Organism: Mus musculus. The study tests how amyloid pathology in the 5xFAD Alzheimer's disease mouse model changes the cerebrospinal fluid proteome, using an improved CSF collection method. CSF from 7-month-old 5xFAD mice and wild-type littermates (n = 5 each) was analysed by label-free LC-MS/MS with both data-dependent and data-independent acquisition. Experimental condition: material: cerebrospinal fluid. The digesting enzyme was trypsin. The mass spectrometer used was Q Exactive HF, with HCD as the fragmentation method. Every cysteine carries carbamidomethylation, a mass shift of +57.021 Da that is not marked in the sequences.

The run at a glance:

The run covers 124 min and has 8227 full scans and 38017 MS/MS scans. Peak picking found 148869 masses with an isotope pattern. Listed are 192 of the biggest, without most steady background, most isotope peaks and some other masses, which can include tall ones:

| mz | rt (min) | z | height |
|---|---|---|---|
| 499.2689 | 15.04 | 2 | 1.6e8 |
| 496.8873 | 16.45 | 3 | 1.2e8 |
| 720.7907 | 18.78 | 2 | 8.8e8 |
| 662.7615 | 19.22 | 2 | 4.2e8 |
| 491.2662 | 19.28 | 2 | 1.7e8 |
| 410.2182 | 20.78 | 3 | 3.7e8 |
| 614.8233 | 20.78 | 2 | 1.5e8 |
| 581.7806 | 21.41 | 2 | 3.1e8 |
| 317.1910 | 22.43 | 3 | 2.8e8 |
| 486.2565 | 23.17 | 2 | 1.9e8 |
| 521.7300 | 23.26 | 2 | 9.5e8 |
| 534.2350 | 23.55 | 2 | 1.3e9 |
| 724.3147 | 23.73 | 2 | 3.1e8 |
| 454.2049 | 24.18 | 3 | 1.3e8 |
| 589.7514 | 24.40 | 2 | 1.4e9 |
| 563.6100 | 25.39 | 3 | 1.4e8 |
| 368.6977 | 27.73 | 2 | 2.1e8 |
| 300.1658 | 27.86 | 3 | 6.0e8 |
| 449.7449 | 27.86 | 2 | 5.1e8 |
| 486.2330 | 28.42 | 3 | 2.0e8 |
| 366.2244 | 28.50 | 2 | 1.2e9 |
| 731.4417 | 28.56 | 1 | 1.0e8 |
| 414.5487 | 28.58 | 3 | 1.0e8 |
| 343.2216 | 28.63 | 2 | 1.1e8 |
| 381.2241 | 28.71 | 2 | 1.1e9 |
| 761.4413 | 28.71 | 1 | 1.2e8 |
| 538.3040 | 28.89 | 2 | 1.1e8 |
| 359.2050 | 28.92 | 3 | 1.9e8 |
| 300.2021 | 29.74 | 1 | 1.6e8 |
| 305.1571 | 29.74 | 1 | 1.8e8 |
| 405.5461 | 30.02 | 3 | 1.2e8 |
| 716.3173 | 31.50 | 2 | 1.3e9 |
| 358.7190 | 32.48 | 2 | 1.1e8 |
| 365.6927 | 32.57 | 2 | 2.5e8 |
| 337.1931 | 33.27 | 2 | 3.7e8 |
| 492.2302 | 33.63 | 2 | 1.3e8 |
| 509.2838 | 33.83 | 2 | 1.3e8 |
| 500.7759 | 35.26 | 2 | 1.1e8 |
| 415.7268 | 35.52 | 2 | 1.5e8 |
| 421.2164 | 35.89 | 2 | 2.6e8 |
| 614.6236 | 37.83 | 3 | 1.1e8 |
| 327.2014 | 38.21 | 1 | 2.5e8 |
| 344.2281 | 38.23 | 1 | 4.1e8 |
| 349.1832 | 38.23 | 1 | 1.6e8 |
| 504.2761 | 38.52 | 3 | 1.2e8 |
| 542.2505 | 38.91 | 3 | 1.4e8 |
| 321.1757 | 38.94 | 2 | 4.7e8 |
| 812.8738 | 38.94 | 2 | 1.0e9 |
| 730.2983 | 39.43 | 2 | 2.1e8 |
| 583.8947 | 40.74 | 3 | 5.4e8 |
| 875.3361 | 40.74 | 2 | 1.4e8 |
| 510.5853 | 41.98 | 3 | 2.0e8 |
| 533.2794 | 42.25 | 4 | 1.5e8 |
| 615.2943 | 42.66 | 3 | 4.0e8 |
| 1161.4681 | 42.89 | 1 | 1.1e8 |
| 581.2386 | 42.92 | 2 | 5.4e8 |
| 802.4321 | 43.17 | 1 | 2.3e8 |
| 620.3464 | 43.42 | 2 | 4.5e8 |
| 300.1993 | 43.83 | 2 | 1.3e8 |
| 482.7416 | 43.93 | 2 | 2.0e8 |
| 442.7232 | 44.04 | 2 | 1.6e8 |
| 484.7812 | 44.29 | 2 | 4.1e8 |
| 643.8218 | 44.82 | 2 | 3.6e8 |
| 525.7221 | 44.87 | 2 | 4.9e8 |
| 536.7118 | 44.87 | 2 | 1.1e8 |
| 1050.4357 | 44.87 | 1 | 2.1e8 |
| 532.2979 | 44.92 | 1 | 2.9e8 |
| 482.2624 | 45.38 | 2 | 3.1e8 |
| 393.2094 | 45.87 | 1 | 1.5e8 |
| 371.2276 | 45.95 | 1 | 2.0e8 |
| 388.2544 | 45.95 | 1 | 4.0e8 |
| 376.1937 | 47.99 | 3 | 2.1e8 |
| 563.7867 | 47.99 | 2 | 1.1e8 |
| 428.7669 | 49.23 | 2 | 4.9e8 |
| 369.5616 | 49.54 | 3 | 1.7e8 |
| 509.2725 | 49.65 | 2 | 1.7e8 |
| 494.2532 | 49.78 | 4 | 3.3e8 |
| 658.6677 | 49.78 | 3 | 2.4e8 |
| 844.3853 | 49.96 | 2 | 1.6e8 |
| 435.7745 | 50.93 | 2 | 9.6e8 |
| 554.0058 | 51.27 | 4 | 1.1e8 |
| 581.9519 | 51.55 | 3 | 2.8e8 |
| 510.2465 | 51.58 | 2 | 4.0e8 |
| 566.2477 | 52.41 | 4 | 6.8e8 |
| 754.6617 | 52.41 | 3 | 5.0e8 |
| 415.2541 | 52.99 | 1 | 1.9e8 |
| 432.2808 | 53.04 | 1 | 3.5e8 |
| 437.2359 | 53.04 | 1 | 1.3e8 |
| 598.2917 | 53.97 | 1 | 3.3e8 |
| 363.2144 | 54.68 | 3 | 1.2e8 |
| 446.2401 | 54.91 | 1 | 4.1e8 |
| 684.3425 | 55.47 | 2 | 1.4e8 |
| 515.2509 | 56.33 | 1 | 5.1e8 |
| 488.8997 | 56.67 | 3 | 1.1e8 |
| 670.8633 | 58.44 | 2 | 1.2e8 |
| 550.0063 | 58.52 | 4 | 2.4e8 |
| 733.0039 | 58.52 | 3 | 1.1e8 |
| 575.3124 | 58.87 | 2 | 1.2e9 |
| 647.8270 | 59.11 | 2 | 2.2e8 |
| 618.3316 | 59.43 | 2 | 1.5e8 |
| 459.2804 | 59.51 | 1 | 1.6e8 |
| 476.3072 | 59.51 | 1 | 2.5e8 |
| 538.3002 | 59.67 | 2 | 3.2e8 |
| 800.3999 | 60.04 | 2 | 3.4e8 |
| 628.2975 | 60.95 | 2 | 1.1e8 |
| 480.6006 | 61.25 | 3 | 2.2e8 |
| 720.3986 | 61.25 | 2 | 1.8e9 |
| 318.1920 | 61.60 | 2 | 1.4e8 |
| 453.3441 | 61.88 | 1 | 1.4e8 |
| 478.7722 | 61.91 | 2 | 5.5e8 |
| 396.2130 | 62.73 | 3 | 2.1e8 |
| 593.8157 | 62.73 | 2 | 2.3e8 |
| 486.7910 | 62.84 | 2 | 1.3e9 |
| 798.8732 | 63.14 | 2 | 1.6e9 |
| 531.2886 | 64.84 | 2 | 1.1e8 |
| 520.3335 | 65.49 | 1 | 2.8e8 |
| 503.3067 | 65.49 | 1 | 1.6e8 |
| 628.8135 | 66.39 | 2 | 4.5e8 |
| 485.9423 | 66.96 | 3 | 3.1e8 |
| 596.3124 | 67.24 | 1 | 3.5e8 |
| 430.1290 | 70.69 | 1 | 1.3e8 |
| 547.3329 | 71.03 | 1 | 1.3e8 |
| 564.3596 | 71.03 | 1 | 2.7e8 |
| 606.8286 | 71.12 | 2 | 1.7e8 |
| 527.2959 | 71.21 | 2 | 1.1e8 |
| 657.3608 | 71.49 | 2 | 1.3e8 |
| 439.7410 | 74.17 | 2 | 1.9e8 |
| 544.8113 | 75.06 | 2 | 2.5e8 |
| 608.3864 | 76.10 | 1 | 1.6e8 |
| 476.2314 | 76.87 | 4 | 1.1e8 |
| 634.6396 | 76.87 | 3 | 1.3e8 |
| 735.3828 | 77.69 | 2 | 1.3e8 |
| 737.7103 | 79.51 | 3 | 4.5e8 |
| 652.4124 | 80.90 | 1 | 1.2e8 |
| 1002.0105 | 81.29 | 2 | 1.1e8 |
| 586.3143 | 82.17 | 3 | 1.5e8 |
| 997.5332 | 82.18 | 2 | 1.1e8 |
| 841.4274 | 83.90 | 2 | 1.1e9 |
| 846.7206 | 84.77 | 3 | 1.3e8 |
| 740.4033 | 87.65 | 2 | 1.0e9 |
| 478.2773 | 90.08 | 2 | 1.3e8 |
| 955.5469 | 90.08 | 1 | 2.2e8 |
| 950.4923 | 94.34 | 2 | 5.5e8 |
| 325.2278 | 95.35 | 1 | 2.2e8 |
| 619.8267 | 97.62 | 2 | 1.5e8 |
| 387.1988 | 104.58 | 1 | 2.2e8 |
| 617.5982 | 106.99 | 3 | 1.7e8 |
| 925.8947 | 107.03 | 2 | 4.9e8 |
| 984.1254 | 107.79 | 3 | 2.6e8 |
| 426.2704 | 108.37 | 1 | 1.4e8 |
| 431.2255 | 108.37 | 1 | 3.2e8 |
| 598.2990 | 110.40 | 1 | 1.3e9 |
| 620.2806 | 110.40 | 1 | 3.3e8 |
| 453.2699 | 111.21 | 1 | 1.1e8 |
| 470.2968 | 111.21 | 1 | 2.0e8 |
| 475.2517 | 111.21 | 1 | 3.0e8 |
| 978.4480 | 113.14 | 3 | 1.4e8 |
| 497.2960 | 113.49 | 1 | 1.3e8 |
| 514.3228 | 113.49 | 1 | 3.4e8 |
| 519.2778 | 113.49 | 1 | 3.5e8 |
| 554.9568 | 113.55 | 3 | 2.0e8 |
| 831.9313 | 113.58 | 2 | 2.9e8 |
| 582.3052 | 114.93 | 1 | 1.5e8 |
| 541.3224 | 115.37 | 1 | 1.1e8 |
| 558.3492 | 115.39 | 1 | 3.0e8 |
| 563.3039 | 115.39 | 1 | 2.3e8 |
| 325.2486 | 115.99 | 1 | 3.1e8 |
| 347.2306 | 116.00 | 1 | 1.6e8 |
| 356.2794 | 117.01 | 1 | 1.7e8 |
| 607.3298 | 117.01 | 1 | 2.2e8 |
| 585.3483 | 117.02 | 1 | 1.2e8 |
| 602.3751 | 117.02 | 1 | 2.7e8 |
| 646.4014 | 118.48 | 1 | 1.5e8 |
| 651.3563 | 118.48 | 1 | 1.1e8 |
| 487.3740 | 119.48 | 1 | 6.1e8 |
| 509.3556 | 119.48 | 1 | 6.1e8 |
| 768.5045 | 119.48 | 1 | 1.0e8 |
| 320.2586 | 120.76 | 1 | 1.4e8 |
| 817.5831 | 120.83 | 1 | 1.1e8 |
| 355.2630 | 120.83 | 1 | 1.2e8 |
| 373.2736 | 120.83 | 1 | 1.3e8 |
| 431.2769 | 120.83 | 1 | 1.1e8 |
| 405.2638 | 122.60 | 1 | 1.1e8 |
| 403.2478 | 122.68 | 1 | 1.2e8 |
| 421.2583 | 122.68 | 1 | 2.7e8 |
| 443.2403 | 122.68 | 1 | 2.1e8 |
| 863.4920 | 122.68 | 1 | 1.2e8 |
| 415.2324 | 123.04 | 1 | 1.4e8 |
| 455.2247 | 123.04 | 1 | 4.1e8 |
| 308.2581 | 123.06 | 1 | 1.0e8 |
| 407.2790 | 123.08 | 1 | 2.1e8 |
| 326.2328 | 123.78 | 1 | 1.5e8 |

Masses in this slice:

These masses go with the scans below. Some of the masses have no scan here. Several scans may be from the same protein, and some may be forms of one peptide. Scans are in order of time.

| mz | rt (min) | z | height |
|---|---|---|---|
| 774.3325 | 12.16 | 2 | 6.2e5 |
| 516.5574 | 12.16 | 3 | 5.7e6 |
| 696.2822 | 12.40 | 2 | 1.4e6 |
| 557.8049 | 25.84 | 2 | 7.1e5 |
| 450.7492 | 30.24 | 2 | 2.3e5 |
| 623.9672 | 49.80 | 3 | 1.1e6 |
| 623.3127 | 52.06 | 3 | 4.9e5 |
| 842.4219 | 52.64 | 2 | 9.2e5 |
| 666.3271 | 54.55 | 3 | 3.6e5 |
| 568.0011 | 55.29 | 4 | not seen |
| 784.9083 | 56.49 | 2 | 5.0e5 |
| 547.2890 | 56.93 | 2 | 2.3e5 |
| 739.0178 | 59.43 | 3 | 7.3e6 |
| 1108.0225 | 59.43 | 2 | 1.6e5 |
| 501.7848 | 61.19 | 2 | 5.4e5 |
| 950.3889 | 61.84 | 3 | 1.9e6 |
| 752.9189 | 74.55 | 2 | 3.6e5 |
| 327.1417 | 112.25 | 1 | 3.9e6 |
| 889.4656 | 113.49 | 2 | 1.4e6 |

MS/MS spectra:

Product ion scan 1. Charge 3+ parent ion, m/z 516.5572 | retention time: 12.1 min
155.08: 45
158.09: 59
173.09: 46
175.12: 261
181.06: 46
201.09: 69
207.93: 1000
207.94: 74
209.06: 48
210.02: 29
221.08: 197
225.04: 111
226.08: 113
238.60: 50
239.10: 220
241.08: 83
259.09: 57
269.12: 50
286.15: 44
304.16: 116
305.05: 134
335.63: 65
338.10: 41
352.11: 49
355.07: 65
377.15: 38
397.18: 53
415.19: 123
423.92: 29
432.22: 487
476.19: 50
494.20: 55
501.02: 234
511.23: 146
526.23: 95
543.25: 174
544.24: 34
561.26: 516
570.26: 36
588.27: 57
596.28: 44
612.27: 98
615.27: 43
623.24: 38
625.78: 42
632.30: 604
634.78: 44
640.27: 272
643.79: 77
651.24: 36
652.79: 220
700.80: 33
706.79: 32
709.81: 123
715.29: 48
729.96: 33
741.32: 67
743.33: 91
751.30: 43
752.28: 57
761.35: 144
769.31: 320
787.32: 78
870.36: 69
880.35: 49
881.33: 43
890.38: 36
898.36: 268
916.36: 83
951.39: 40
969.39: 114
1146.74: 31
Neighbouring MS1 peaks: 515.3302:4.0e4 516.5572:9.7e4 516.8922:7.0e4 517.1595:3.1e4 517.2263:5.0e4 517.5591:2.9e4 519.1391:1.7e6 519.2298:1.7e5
Putative IDs:
#1 ENEREEEAEQER | 0.99
Protein: Neurosecretory protein VGF (Vgf, Q0VGU4)
What each peak is: y1-NH3+ = 158.09 | int EA-CO = 173.09 | y1+ = 175.12 | int EA = 201.09 | b2-H2O+ = 226.08 | int EE-H2O = 241.08 | int EE = 259.09 | y2-H2O+ = 286.15 | y2+ = 304.16 | y3-NH3+ = 415.19 | y3+ = 432.22 | b4-H2O+ = 511.23 | y4-H2O+ = 543.25 | y4-NH3+ = 544.24 | y4+ = 561.26 | y9++ = 588.27 | y5-NH3+ = 615.27 | y5+ = 632.30 | b5-H2O+ = 640.27 | y10-H2O++ = 643.79 | y10++ = 652.79 | y11-H2O++ = 700.80 | y11++ = 709.81 | y6-H2O+ = 743.33 | y6+ = 761.35 | b6-H2O+ = 769.31 | b6+ = 787.32 | y7+ = 890.38 | b7-H2O+ = 898.36 | b7+ = 916.36 | b8-H2O+ = 969.39

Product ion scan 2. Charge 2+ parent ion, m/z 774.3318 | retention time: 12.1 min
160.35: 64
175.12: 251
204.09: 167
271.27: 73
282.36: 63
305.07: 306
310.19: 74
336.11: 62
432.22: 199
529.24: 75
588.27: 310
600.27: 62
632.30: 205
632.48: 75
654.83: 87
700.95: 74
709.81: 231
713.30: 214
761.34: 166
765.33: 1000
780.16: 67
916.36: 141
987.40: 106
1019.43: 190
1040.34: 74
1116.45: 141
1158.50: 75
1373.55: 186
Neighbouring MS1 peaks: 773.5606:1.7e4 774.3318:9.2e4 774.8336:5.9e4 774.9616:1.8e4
Same neutral mass as scan 1, at another charge and at about the same time. The peaks in common include that scan's b7+, y1+, y3+, y5+, y6+, y9++ and y11++.
Putative IDs:
#1 ENEREEEAEQER | 0.99
Protein: Neurosecretory protein VGF (Vgf, Q0VGU4)
What each peak is: y1+ = 175.12 | y3+ = 432.22 | b4+ = 529.24 | y9++ = 588.27 | y5+ = 632.30 | y11++ = 709.81 | y6+ = 761.34 | parent-H2O++ = 765.33 | b7+ = 916.36 | b8+ = 987.40 | y8+ = 1019.43 | b9+ = 1116.45 | y9-NH3+ = 1158.50 | b11+ = 1373.55

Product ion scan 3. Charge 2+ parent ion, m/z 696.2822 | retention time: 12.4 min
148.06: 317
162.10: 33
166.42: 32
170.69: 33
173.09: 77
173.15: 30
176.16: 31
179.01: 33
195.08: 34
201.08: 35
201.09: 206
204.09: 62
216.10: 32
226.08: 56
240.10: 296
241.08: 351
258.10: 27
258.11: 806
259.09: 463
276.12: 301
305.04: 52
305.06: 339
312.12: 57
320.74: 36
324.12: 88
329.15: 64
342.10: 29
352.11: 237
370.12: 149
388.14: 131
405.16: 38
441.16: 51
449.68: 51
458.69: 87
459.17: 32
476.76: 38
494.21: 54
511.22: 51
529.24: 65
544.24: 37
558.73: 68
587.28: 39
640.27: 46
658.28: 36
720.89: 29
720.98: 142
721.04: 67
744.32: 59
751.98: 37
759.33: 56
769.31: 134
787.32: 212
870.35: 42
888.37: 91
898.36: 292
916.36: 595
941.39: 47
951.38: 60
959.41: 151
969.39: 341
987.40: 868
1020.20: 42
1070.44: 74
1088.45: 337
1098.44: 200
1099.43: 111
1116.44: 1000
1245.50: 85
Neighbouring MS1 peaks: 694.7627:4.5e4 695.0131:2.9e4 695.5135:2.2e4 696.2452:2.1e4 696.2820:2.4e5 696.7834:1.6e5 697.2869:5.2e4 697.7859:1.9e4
Against scan 2, the neutral mass is about 156.10 Da lighter. Shared peaks include that scan's b4+, b7+, b8+ and b9+. Shifted by that mass: that scan's y3+ to 276.12 (y2+ here).
Putative IDs:
#1 ENEREEEAEQE | 0.99
Protein: Neurosecretory protein VGF (Vgf, Q0VGU4)
What each peak is: y1+ = 148.06 | int EA-CO = 173.09 | int EA = 201.09 | a2+ = 216.10 | b2-H2O+ = 226.08 | y2-H2O+ = 258.11 | y2-NH3+ = 259.09 | y2+ = 276.12 | int AEQ = 329.15 | y3-NH3+ = 388.14 | y3+ = 405.16 | b7-H2O++ = 449.68 | b7++ = 458.69 | y4-NH3+ = 459.17 | b8++ = 494.21 | b4-H2O+ = 511.22 | b4+ = 529.24 | int EREE = 544.24 | b9++ = 558.73 | b5-H2O+ = 640.27 | b5+ = 658.28 | a6+ = 759.33 | b6-H2O+ = 769.31 | b6+ = 787.32 | a7+ = 888.37 | b7-H2O+ = 898.36 | b7+ = 916.36 | a8+ = 959.41 | b8-H2O+ = 969.39 | b8+ = 987.40 | a9+ = 1088.45 | b9-H2O+ = 1098.44 | b9-NH3+ = 1099.43 | b9+ = 1116.44

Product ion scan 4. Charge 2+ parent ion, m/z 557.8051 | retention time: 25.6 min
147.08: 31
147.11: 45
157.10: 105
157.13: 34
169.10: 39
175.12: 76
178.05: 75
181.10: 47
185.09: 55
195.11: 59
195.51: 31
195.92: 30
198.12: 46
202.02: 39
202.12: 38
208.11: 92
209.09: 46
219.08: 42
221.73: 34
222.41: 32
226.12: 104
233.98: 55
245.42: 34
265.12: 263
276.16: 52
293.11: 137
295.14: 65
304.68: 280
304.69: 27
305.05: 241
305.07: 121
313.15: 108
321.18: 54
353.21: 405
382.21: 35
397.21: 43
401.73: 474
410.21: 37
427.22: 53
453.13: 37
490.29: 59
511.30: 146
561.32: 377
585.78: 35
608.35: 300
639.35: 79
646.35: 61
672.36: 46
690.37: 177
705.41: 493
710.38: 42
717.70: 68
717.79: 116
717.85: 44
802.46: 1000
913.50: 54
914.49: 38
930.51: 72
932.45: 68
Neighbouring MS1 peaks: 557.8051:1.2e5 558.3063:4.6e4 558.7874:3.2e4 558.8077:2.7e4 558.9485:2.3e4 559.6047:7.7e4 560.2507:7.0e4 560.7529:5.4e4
Putative IDs:
#1 SPQPPPPAPAR | 0.99
Protein: Neurosecretory protein VGF (Vgf, Q0VGU4)
What each peak is: a2+ = 157.10 | int PA = 169.10 | y1+ = 175.12 | b2+ = 185.09 | int PP = 195.11 | int PQ-CO = 198.12 | int PQ = 226.12 | b3-H2O+ = 295.14 | y6++ = 304.68 | b3+ = 313.15 | y7++ = 353.21 | a4+ = 382.21 | y8++ = 401.73 | b4+ = 410.21 | y5+ = 511.30 | y6+ = 608.35 | y7+ = 705.41 | y8+ = 802.46 | y9-NH3+ = 913.50 | y9+ = 930.51

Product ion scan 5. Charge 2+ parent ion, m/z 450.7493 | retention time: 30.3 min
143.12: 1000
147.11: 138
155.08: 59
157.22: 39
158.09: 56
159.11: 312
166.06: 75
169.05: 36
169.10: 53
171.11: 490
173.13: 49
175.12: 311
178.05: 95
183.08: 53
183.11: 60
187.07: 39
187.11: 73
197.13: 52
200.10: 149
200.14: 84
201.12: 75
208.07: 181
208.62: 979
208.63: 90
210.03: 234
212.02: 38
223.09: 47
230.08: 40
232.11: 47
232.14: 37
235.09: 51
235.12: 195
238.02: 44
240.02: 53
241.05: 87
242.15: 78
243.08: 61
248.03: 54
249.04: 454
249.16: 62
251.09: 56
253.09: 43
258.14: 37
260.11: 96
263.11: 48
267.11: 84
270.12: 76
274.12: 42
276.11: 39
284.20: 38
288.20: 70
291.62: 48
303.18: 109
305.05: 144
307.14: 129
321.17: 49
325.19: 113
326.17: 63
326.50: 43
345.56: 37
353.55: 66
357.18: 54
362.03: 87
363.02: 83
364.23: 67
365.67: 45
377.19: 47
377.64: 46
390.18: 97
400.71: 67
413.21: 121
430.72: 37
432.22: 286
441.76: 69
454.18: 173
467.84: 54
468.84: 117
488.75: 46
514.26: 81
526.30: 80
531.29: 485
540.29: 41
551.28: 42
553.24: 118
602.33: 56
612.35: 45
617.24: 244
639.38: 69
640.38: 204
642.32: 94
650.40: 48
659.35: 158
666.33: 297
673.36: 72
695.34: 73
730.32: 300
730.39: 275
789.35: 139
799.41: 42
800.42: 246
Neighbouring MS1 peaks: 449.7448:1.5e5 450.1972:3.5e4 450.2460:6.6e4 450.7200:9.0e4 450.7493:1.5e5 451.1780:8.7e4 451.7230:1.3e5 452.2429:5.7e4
Putative IDs:
#1 GLAQVEAGR | 0.99
Protein: Neurosecretory protein VGF (Vgf, Q0VGU4)
What each peak is: a2+ = 143.12 | y1-NH3+ = 158.09 | b2+ = 171.11 | y1+ = 175.12 | y2+ = 232.14 | b3+ = 242.15 | y3+ = 303.18 | y6-H2O++ = 321.17 | int QVE = 357.18 | y4+ = 432.22 | y5-NH3+ = 514.26 | y5+ = 531.29 | y6-NH3+ = 642.32 | y6+ = 659.35 | y7+ = 730.39

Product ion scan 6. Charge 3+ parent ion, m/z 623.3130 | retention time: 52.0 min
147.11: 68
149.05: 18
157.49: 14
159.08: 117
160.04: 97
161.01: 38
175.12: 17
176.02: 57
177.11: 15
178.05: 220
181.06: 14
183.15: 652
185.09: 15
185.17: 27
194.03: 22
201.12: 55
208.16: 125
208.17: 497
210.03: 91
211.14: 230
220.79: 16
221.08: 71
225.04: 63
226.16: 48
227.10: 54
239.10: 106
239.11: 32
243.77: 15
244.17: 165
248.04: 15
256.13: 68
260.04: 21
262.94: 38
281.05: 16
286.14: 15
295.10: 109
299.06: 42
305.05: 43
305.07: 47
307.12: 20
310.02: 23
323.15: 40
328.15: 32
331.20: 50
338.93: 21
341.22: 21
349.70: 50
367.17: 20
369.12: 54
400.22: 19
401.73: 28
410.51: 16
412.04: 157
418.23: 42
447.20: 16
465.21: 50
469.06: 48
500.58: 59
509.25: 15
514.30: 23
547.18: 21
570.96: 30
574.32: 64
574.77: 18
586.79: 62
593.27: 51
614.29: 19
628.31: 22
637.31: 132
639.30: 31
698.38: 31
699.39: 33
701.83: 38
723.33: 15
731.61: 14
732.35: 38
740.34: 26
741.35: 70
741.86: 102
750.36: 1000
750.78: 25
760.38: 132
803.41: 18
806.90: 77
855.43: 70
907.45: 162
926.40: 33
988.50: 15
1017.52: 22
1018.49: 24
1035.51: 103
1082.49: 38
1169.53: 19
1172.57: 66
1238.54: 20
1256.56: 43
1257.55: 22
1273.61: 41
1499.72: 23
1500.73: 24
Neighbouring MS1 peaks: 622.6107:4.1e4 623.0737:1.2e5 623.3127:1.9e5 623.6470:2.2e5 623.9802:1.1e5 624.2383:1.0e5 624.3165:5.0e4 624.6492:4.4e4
Putative IDs:
#1 SAPLPETHQFGEGVSSPK | 0.99
Protein: Neurosecretory protein VGF (Vgf, Q0VGU4)
What each peak is: y1+ = 147.11 | b2+ = 159.08 | y2-H2O+ = 226.16 | y2+ = 244.17 | b3+ = 256.13 | int EGV = 286.14 | int PET = 328.15 | y3+ = 331.20 | int THQ = 367.17 | y4-H2O+ = 400.22 | y4+ = 418.23 | int PETH = 465.21 | y10-H2O++ = 509.25 | y6+ = 574.32 | b11-NH3++ = 574.77 | y11++ = 586.79 | int PETHQ = 593.27 | y12-H2O++ = 628.31 | y12++ = 637.31 | b12-NH3++ = 639.30 | y13++ = 701.83 | int PETHQF = 740.34 | y14-H2O++ = 741.35 | y14-H2O++ 13C = 741.86 | y14++ = 750.36 | y8+ = 760.38 | y15++ = 806.90 | y16++ = 855.43 | y9+ = 907.45 | y10-NH3+ = 1018.49 | y10+ = 1035.51 | y11+ = 1172.57 | y12+ = 1273.61 | y14+ = 1499.72 | y14+ 13C = 1500.73

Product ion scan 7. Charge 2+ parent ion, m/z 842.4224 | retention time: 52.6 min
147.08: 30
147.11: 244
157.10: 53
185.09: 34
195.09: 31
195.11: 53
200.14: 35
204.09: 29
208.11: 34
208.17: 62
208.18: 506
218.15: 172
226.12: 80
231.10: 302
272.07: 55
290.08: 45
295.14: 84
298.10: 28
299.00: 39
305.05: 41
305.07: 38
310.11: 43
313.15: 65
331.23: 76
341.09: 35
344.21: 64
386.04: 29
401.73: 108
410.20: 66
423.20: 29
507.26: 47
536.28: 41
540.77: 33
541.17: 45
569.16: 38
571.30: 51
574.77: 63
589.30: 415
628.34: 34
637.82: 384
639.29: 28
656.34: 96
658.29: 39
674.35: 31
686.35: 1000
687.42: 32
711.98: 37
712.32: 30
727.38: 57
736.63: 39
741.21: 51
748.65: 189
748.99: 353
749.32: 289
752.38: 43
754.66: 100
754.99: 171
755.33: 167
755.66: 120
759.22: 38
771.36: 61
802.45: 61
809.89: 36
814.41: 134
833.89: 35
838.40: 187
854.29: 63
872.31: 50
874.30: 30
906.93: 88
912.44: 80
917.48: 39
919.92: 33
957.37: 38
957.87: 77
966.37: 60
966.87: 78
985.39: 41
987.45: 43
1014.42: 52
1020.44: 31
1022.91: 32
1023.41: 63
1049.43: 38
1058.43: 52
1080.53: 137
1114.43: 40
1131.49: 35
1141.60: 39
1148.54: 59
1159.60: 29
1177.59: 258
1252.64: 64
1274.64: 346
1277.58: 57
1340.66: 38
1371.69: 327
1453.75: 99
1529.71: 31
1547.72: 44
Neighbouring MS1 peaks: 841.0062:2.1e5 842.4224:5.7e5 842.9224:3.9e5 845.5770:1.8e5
Compared with scan 4, this peptide measures about 569.23 Da heavier. The peaks in common include scan 4's b2+, b3+ and b4+. Shifted by that mass, divided by the ion's charge: that scan's y5+ to 1080.53 (y10+ here), y6+ to 1177.59 (y11+ here), y6++ to 589.30 (y11++ here), y7+ to 1274.64 (y12+ here), y7++ to 637.82 (y12++ here).
Putative IDs:
#1 SPQPPPPAPARDELPD | 0.99
Protein: Neurosecretory protein VGF (Vgf, Q0VGU4)
What each peak is: a2+ = 157.10 | b2+ = 185.09 | y2+ = 231.10 | b3-H2O+ = 295.14 | b3+ = 313.15 | b4+ = 410.20 | b5+ = 507.26 | y10++ = 540.77 | y11++ = 589.30 | y12++ = 637.82 | y13++ = 686.35 | b14++ = 727.38 | y8+ = 912.44 | y10+ = 1080.53 | y11+ = 1177.59 | y12+ = 1274.64 | b13+ = 1340.66 | y13+ = 1371.69 | b14+ = 1453.75

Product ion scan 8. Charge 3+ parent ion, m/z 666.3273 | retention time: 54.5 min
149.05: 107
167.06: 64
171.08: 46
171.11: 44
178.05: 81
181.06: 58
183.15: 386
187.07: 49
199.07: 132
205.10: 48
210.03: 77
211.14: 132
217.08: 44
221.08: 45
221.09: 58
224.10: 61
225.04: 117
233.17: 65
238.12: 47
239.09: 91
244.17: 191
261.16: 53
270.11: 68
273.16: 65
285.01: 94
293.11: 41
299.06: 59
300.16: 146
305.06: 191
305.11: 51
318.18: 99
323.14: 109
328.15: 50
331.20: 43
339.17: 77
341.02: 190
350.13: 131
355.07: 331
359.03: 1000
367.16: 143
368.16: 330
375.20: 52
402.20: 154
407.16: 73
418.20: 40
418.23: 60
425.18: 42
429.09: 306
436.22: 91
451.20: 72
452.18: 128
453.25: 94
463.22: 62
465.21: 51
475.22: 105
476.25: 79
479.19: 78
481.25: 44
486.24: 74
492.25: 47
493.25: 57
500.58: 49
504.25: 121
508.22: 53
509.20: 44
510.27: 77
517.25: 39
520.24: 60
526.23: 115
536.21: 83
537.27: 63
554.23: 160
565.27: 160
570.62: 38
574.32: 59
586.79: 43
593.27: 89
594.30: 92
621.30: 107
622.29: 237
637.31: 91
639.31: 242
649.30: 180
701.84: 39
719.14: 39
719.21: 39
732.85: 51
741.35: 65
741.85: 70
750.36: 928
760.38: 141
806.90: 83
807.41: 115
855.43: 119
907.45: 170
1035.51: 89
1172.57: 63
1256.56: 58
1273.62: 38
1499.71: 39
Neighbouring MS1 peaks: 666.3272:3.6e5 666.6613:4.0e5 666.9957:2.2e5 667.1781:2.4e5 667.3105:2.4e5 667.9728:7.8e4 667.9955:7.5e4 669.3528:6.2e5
Compared with scan 6, this peptide measures about 129.04 Da heavier. Shared peaks include that scan's y11++, y12+, y12++, y13++, y14+, y14++, y15++ and y16++.
Putative IDs:
#1 ESAPLPETHQFGEGVSSPK | 0.99
Protein: Neurosecretory protein VGF (Vgf, Q0VGU4)
What each peak is: b2-H2O+ = 199.07 | b2+ = 217.08 | y2+ = 244.17 | b3-H2O+ = 270.11 | int PET = 328.15 | y3+ = 331.20 | b4-H2O+ = 367.16 | y4+ = 418.23 | int PETH = 465.21 | y16+++ = 570.62 | y6+ = 574.32 | y11++ = 586.79 | int PETHQ = 593.27 | y12++ = 637.31 | y13++ = 701.84 | y14-H2O++ = 741.35 | y14-NH3++ = 741.85 | y14++ = 750.36 | y8+ = 760.38 | y15++ = 806.90 | y15++ 13C = 807.41 | y16++ = 855.43 | y9+ = 907.45 | y10+ = 1035.51 | y11+ = 1172.57 | y12+ = 1273.62 | y14+ = 1499.71

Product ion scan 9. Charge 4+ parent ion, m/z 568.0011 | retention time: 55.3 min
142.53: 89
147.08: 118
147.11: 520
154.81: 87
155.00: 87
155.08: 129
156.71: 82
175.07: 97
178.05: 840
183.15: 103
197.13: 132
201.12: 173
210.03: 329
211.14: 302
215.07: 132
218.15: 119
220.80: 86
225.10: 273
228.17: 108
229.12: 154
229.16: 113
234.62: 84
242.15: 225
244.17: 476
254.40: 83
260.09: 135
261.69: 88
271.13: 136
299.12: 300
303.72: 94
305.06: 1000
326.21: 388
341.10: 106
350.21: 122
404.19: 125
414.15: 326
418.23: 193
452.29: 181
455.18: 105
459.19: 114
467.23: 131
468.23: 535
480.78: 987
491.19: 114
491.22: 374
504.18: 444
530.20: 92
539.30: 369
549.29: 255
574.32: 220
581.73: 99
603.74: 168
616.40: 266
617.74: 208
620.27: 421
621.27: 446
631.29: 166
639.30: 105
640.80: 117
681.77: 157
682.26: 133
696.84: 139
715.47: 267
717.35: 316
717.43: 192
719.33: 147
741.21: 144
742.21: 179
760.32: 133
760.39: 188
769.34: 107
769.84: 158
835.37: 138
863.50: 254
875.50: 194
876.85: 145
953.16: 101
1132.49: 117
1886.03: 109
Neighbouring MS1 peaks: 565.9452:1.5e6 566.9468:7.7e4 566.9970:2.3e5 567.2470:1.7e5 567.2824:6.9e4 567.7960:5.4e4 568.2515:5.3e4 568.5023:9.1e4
Putative IDs:
#1 M(ox)SESAPLPETHQFGEGVSSPK plus a calcium ion in place of two protons (+37.947 Da), site not determined | 0.40
Protein: Neurosecretory protein VGF (Vgf, Q0VGU4), if the peptide is right
What each peak is: y1+ = 147.11 | y2+ = 244.17 | y4+ = 418.23 | b5-H2O+ = 504.18 | y6+ = 574.32 | b11++ = 617.74 | b12++ = 681.77 | y14-H2O++ = 760.32 | y8+ = 760.39 | y14++ = 769.34 | y14++ 13C = 769.84 | b16++ = 876.85

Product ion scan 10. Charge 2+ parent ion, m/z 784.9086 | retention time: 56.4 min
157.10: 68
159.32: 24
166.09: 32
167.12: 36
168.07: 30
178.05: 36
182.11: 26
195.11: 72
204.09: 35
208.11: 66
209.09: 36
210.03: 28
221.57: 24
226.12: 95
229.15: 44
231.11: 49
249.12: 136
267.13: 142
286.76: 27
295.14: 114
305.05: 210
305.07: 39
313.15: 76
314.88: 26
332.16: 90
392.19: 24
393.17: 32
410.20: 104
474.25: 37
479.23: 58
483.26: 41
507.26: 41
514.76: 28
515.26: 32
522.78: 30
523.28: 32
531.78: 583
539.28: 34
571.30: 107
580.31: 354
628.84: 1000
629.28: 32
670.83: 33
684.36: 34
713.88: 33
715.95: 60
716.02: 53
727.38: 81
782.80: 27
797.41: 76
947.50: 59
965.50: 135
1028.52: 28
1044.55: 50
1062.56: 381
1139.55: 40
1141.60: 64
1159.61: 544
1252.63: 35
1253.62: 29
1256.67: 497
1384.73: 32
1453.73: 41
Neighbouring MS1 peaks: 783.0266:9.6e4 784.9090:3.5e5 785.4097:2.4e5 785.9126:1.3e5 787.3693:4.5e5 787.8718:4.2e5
Relative to scan 7, the neutral mass is about 115.03 Da lighter. The peaks in common include that scan's b3+, b4+, b5+, b14+ and b14++. Shifted by that mass, divided by the ion's charge: that scan's y8+ to 797.41 (y7+ here), y10+ to 965.50 (y9+ here), y10++ to 483.26 (y9++ here), y11+ to 1062.56 (y10+ here), y11++ to 531.78 (y10++ here).
Putative IDs:
#1 SPQPPPPAPARDELP | 0.99
Protein: Neurosecretory protein VGF (Vgf, Q0VGU4)
What each peak is: a2+ = 157.10 | int PP-CO = 167.12 | int PP = 195.11 | int PQ = 226.12 | y2+ = 229.15 | b3-H2O+ = 295.14 | b3+ = 313.15 | b4-H2O+ = 392.19 | b4-NH3+ = 393.17 | b4+ = 410.20 | y9-H2O++ = 474.25 | y9++ = 483.26 | b5+ = 507.26 | y10-H2O++ = 522.78 | y10-H2O++ 13C = 523.28 | y10++ = 531.78 | y11-H2O++ = 571.30 | y11++ = 580.31 | y12++ = 628.84 | b13++ = 670.83 | b14++ = 727.38 | y7+ = 797.41 | y9-H2O+ = 947.50 | y9+ = 965.50 | y10-H2O+ = 1044.55 | y10+ = 1062.56 | y11-H2O+ = 1141.60 | y11+ = 1159.61 | y12+ = 1256.67 | y13+ = 1384.73 | b14+ = 1453.73

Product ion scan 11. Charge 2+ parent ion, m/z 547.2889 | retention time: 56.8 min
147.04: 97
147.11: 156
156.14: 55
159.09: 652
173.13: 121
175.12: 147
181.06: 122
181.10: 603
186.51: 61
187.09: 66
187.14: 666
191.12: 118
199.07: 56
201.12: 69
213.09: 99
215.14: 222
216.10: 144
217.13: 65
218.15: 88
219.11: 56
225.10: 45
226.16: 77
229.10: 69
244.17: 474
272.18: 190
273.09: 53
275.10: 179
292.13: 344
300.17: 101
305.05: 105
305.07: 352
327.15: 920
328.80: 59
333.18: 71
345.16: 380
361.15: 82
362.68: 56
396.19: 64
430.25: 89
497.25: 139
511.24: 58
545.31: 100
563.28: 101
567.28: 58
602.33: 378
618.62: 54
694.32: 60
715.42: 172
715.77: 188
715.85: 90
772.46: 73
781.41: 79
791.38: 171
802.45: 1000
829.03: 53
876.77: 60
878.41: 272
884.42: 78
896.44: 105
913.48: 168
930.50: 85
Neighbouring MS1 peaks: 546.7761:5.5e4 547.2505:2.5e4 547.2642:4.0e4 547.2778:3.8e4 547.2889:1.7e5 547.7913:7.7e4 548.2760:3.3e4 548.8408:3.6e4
Putative IDs:
#1 YQSLGGPFPK | 0.99
Protein: Neurosecretory protein VGF (Vgf, Q0VGU4)
What each peak is: y1+ = 147.11 | y2-H2O+ = 226.16 | y2+ = 244.17 | b2-NH3+ = 275.10 | b2+ = 292.13 | b3-H2O+ = 361.15 | y5+ = 545.31 | y6+ = 602.33 | y7+ = 715.42 | y8+ = 802.45 | y9-NH3+ = 913.48 | y9+ = 930.50

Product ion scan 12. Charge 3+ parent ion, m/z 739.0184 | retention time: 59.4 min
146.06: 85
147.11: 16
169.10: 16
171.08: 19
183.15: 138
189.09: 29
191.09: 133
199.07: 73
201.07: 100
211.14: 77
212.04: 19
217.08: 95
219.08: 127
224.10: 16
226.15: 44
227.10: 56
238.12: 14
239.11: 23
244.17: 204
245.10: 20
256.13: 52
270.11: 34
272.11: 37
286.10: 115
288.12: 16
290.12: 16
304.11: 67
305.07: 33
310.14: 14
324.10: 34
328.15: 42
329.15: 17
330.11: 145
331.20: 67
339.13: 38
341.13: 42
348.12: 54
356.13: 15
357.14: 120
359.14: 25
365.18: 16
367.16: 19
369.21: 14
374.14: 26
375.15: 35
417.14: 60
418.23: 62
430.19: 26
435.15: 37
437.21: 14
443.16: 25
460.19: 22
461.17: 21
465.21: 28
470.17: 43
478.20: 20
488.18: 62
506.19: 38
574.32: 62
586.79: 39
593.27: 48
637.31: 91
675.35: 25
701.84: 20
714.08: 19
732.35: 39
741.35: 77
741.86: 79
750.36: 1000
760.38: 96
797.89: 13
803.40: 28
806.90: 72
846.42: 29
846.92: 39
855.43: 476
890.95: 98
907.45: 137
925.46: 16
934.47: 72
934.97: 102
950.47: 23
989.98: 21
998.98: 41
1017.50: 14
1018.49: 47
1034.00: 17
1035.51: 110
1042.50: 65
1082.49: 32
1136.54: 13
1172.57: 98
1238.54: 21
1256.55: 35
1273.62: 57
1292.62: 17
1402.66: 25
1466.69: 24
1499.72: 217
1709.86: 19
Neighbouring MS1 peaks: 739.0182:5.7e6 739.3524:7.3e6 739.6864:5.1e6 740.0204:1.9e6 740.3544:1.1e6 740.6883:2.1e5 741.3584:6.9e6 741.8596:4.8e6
Relative to scan 8, this peptide measures about 218.07 Da heavier. The peaks in common include scan 8's y11++, y12+, y12++, y13++, y14+, y14++, y15++ and y16++. Moved by the same mass: scan 8's b2+ to 435.15 (b4+ here).
Putative IDs:
#1 MSESAPLPETHQFGEGVSSPK | 0.99
Protein: Neurosecretory protein VGF (Vgf, Q0VGU4)
What each peak is: y1+ = 147.11 | int AP = 169.10 | int PL-CO = 183.15 | int SE-CO = 189.09 | a2+ = 191.09 | int SE-H2O = 199.07 | b2-H2O+ = 201.07 | int PL = 211.14 | int SE = 217.08 | b2+ = 219.08 | y2-H2O+ = 226.15 | int PE = 227.10 | int SAP-H2O = 238.12 | int TH = 239.11 | y2+ = 244.17 | int SAP = 256.13 | int ESA-H2O = 270.11 | int SES-H2O = 286.10 | int ESA = 288.12 | int SES = 304.11 | int PET-H2O = 310.14 | int PET = 328.15 | b3-H2O+ = 330.11 | y3+ = 331.20 | b3+ = 348.12 | int SAPL = 369.21 | int SESA = 375.15 | b4-H2O+ = 417.14 | y4+ = 418.23 | b4+ = 435.15 | int PETH = 465.21 | a5+ = 478.20 | b5-H2O+ = 488.18 | b5+ = 506.19 | y6+ = 574.32 | y11++ = 586.79 | int PETHQ = 593.27 | y12++ = 637.31 | int PLPETH = 675.35 | y13++ = 701.84 | y14-H2O++ = 741.35 | y14-H2O++ 13C = 741.86 | y14++ = 750.36 | y8+ = 760.38 | y15-H2O++ = 797.89 | y15++ = 806.90 | y16-H2O++ = 846.42 | y16-NH3++ = 846.92 | y16++ = 855.43 | y17++ = 890.95 | y9+ = 907.45 | y18-H2O++ = 925.46 | y18++ = 934.47 | y18++ 13C = 934.97 | y19-H2O++ = 989.98 | y19++ = 998.98 | y10-H2O+ = 1017.50 | y10-NH3+ = 1018.49 | y10+ = 1035.51 | y20++ = 1042.50 | y11+ = 1172.57 | y12+ = 1273.62 | y13+ = 1402.66 | y14+ = 1499.72 | y16+ = 1709.86

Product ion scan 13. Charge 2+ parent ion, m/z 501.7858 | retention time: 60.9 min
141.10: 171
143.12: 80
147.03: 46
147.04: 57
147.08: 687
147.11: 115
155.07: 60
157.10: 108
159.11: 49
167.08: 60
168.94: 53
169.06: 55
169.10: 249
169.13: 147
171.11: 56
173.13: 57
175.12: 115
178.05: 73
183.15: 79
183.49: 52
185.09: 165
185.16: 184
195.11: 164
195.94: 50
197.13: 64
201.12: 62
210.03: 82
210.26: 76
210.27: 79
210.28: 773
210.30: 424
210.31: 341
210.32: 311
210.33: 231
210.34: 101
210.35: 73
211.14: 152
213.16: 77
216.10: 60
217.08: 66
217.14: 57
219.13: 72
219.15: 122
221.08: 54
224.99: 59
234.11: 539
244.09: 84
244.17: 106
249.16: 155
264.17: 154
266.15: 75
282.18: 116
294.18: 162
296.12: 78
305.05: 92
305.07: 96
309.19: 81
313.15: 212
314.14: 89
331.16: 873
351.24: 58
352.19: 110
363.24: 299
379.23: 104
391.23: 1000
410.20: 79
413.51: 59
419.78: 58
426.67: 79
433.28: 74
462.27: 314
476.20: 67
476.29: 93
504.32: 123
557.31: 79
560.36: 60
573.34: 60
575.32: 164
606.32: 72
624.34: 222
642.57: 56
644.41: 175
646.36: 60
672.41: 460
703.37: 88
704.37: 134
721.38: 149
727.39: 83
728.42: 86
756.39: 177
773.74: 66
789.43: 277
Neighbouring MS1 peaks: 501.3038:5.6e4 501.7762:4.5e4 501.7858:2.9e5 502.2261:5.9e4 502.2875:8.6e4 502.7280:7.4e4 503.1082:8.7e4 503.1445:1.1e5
Putative IDs:
#1 APLPPPVPSQ | 0.99
Protein: Neurosecretory protein VGF (Vgf, Q0VGU4)
What each peak is: a2+ = 141.10 | y1+ = 147.08 | b2+ = 169.10 | y2-H2O+ = 216.10 | y2-NH3+ = 217.08 | y2+ = 234.11 | b3-H2O+ = 264.17 | b3+ = 282.18 | int PPV = 294.18 | y3-H2O+ = 313.15 | y3-NH3+ = 314.14 | y3+ = 331.16 | a4+ = 351.24 | b4+ = 379.23 | int PPPV = 391.23 | b5+ = 476.29 | b6+ = 573.34 | int PPPVPS = 575.32 | y6-H2O+ = 606.32 | y6+ = 624.34 | a7+ = 644.41 | b7+ = 672.41 | y7-H2O+ = 703.37 | y7+ = 721.38

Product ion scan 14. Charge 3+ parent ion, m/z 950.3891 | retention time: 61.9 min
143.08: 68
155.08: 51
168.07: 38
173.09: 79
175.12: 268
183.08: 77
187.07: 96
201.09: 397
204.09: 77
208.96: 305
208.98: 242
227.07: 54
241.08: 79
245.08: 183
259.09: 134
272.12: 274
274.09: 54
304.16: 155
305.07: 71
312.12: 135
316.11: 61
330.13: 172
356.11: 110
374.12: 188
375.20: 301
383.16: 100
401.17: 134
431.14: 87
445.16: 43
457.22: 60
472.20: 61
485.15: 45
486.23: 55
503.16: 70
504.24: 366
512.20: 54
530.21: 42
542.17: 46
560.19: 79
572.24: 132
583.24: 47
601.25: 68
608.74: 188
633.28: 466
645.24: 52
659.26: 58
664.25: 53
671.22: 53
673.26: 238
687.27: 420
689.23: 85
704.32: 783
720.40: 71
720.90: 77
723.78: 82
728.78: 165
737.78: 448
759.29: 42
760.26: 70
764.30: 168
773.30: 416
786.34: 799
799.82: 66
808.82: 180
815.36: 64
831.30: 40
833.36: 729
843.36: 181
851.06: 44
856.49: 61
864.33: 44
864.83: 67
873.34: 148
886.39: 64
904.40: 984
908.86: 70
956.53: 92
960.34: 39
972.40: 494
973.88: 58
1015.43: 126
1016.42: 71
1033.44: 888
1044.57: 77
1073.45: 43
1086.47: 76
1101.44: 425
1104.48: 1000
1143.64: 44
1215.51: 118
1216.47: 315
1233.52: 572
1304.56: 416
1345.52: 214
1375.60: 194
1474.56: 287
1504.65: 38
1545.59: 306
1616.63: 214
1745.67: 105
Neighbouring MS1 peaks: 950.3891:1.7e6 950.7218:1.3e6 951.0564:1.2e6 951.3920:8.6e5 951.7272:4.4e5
Putative IDs:
#1 RGGGEDDVGEEDEEAAEAEAEAEEAER | 0.99
Protein: Neurosecretory protein VGF (Vgf, Q0VGU4)
What each peak is: int AA = 143.08 | int EA-CO = 173.09 | y1+ = 175.12 | int EA-H2O = 183.08 | int GE = 187.07 | int EA = 201.09 | int ED-H2O = 227.07 | int EE-H2O = 241.08 | int ED = 245.08 | int EE = 259.09 | int DVG = 272.12 | y2+ = 304.16 | int GEE = 316.11 | int DDV = 330.13 | int EED-H2O = 356.11 | int EED = 374.12 | y3+ = 375.20 | int DVGE = 401.17 | int GEED = 431.14 | int DEEA = 445.16 | b5+ = 457.22 | y4-H2O+ = 486.23 | int EEDE = 503.16 | y4+ = 504.24 | b6+ = 572.24 | b12++ = 608.74 | y5+ = 633.28 | b13-H2O++ = 664.25 | b13++ = 673.26 | b7+ = 687.27 | y6+ = 704.32 | b14-H2O++ = 728.78 | b14++ = 737.78 | b15-H2O++ = 764.30 | b15++ = 773.30 | b8+ = 786.34 | b16-H2O++ = 799.82 | b16++ = 808.82 | y7-H2O+ = 815.36 | y7+ = 833.36 | b9+ = 843.36 | b17-H2O++ = 864.33 | b17-NH3++ = 864.83 | b17++ = 873.34 | y8-H2O+ = 886.39 | y8+ = 904.40 | b18++ = 908.86 | b10+ = 972.40 | y9-H2O+ = 1015.43 | y9-NH3+ = 1016.42 | y9+ = 1033.44 | a11+ = 1073.45 | y10-H2O+ = 1086.47 | b11+ = 1101.44 | y10+ = 1104.48 | y11-H2O+ = 1215.51 | b12+ = 1216.47 | y11+ = 1233.52 | y12+ = 1304.56 | b13+ = 1345.52 | y13+ = 1375.60 | b14+ = 1474.56 | y14+ = 1504.65 | b15+ = 1545.59 | b16+ = 1616.63 | b17+ = 1745.67

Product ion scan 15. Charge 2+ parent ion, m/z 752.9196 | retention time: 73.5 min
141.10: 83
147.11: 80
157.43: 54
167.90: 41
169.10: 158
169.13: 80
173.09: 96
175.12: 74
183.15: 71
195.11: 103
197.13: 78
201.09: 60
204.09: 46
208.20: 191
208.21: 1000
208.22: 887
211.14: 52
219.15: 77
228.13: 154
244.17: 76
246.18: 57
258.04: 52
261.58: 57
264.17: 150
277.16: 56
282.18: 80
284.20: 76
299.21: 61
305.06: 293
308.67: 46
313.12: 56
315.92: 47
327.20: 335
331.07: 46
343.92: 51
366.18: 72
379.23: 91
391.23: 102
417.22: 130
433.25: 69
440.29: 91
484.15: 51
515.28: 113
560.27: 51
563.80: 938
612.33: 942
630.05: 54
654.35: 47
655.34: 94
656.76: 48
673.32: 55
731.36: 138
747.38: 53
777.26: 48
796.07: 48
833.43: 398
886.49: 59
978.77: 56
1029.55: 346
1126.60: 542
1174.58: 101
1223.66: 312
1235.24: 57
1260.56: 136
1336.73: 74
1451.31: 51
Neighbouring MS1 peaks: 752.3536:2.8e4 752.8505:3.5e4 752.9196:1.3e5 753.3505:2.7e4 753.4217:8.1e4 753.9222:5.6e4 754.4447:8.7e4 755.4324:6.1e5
Against scan 13, the neutral mass is about 502.27 Da heavier. Recurring here: that scan's b2+, b3+ and b4+. Shifted by that mass: scan 13's y3+ to 833.43 (y7+ here), y6+ to 1126.60 (y10+ here), y7+ to 1223.66 (y11+ here).
Putative IDs:
#1 APLPPPVPSQFQAR | 0.90
Protein: Neurosecretory protein VGF (Vgf, Q0VGU4)
What each peak is: a2+ = 141.10 | b2+ = 169.10 | int PV-CO = 169.13 | y1+ = 175.12 | int PL-CO = 183.15 | int PP = 195.11 | int PV = 197.13 | int PL = 211.14 | b3-H2O+ = 264.17 | b3+ = 282.18 | b4+ = 379.23 | int PPPV = 391.23 | y7++ = 417.22 | y9++ = 515.28 | y10++ = 563.80 | y11++ = 612.33 | y7+ = 833.43 | y9+ = 1029.55 | y10+ = 1126.60 | y11+ = 1223.66

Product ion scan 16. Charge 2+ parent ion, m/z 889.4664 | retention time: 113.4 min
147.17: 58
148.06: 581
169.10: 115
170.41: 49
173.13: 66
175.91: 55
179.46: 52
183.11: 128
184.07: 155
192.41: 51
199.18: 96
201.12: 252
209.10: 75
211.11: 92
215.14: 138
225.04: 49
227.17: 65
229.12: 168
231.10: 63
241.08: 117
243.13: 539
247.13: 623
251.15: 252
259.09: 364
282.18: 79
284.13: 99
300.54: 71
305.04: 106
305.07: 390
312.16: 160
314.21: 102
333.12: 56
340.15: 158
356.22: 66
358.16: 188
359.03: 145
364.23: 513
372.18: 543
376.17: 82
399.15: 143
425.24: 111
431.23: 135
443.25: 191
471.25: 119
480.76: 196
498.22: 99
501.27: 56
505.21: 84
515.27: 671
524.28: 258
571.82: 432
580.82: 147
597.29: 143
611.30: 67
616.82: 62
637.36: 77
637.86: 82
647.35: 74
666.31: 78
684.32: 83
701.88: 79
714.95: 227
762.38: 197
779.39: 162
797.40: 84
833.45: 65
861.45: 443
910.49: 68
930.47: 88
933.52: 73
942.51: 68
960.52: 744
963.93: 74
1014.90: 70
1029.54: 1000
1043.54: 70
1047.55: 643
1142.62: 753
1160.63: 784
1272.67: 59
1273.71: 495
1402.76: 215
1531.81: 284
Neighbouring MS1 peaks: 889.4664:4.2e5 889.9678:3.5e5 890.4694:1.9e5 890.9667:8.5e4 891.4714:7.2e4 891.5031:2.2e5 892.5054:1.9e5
Putative IDs:
#1 LHLPADDVVSIIEEVE | 0.99
Protein: Neurosecretory protein VGF (Vgf, Q0VGU4)
What each peak is: y1+ = 148.06 | int PA = 169.10 | int SI-CO = 173.13 | int SI-H2O = 183.11 | int II-CO = 199.18 | int SI = 201.12 | int IE-CO = 215.14 | int II = 227.17 | y2-H2O+ = 229.12 | int EE-CO = 231.10 | int EE-H2O = 241.08 | int IE = 243.13 | y2+ = 247.13 | b2+ = 251.15 | int EE = 259.09 | int LPA = 282.18 | int PAD = 284.13 | int SII = 314.21 | int IIE = 356.22 | y3-H2O+ = 358.16 | b3+ = 364.23 | int IEE = 372.18 | y3+ = 376.17 | int PADD = 399.15 | b8++ = 431.23 | int SIIE = 443.25 | int IEEV = 471.25 | b9++ = 480.76 | int PADDV = 498.22 | y4+ = 505.21 | b10-H2O++ = 515.27 | b10++ = 524.28 | b11-H2O++ = 571.82 | b11++ = 580.82 | int PADDVV = 597.29 | b12++ = 637.36 | b12++ 13C = 637.86 | b6+ = 647.35 | b13++ = 701.88 | b7+ = 762.38 | a8+ = 833.45 | b8+ = 861.45 | b9-H2O+ = 942.51 | b9+ = 960.52 | b10-H2O+ = 1029.54 | b10+ = 1047.55 | b11-H2O+ = 1142.62 | b11+ = 1160.63 | b12+ = 1273.71 | b13+ = 1402.76 | b14+ = 1531.81

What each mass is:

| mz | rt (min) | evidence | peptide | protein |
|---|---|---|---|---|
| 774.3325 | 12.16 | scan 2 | ENEREEEAEQER | Vgf |
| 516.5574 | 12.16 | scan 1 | ENEREEEAEQER | Vgf |
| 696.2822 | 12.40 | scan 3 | ENEREEEAEQE | Vgf |
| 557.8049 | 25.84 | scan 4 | SPQPPPPAPAR | Vgf |
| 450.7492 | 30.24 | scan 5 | GLAQVEAGR | Vgf |
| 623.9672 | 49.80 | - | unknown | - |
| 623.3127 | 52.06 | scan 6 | SAPLPETHQFGEGVSSPK | Vgf |
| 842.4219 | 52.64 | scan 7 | SPQPPPPAPARDELPD | Vgf |
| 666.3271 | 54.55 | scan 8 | ESAPLPETHQFGEGVSSPK | Vgf |
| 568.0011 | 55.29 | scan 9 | M(ox)SESAPLPETHQFGEGVSSPK with a calcium ion in place of two protons (+37.947 Da) (unlocalised) (only a guess) | Vgf, if the peptide is right |
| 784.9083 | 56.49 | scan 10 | SPQPPPPAPARDELP | Vgf |
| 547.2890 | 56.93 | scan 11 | YQSLGGPFPK | Vgf |
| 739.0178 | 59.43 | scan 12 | MSESAPLPETHQFGEGVSSPK | Vgf |
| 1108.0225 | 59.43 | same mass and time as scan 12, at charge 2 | MSESAPLPETHQFGEGVSSPK | Vgf |
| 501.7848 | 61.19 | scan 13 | APLPPPVPSQ | Vgf |
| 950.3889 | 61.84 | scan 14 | RGGGEDDVGEEDEEAAEAEAEAEEAER | Vgf |
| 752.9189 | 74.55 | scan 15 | APLPPPVPSQFQAR | Vgf |
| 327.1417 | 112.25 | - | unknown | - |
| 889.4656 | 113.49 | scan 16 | LHLPADDVVSIIEEVE | Vgf |

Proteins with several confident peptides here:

- Scans 1, 2, 3, 4, 5, 6, 7, 8, 10, 11, 12, 13, 14, 15 and 16: 14 peptides of Neurosecretory protein VGF (Vgf, Q0VGU4). These scans cover residues 224-258, 272-281, 303-311, 362-400, 466-481 and 509-524 of its 617 residues. Scan 9 may belong here too.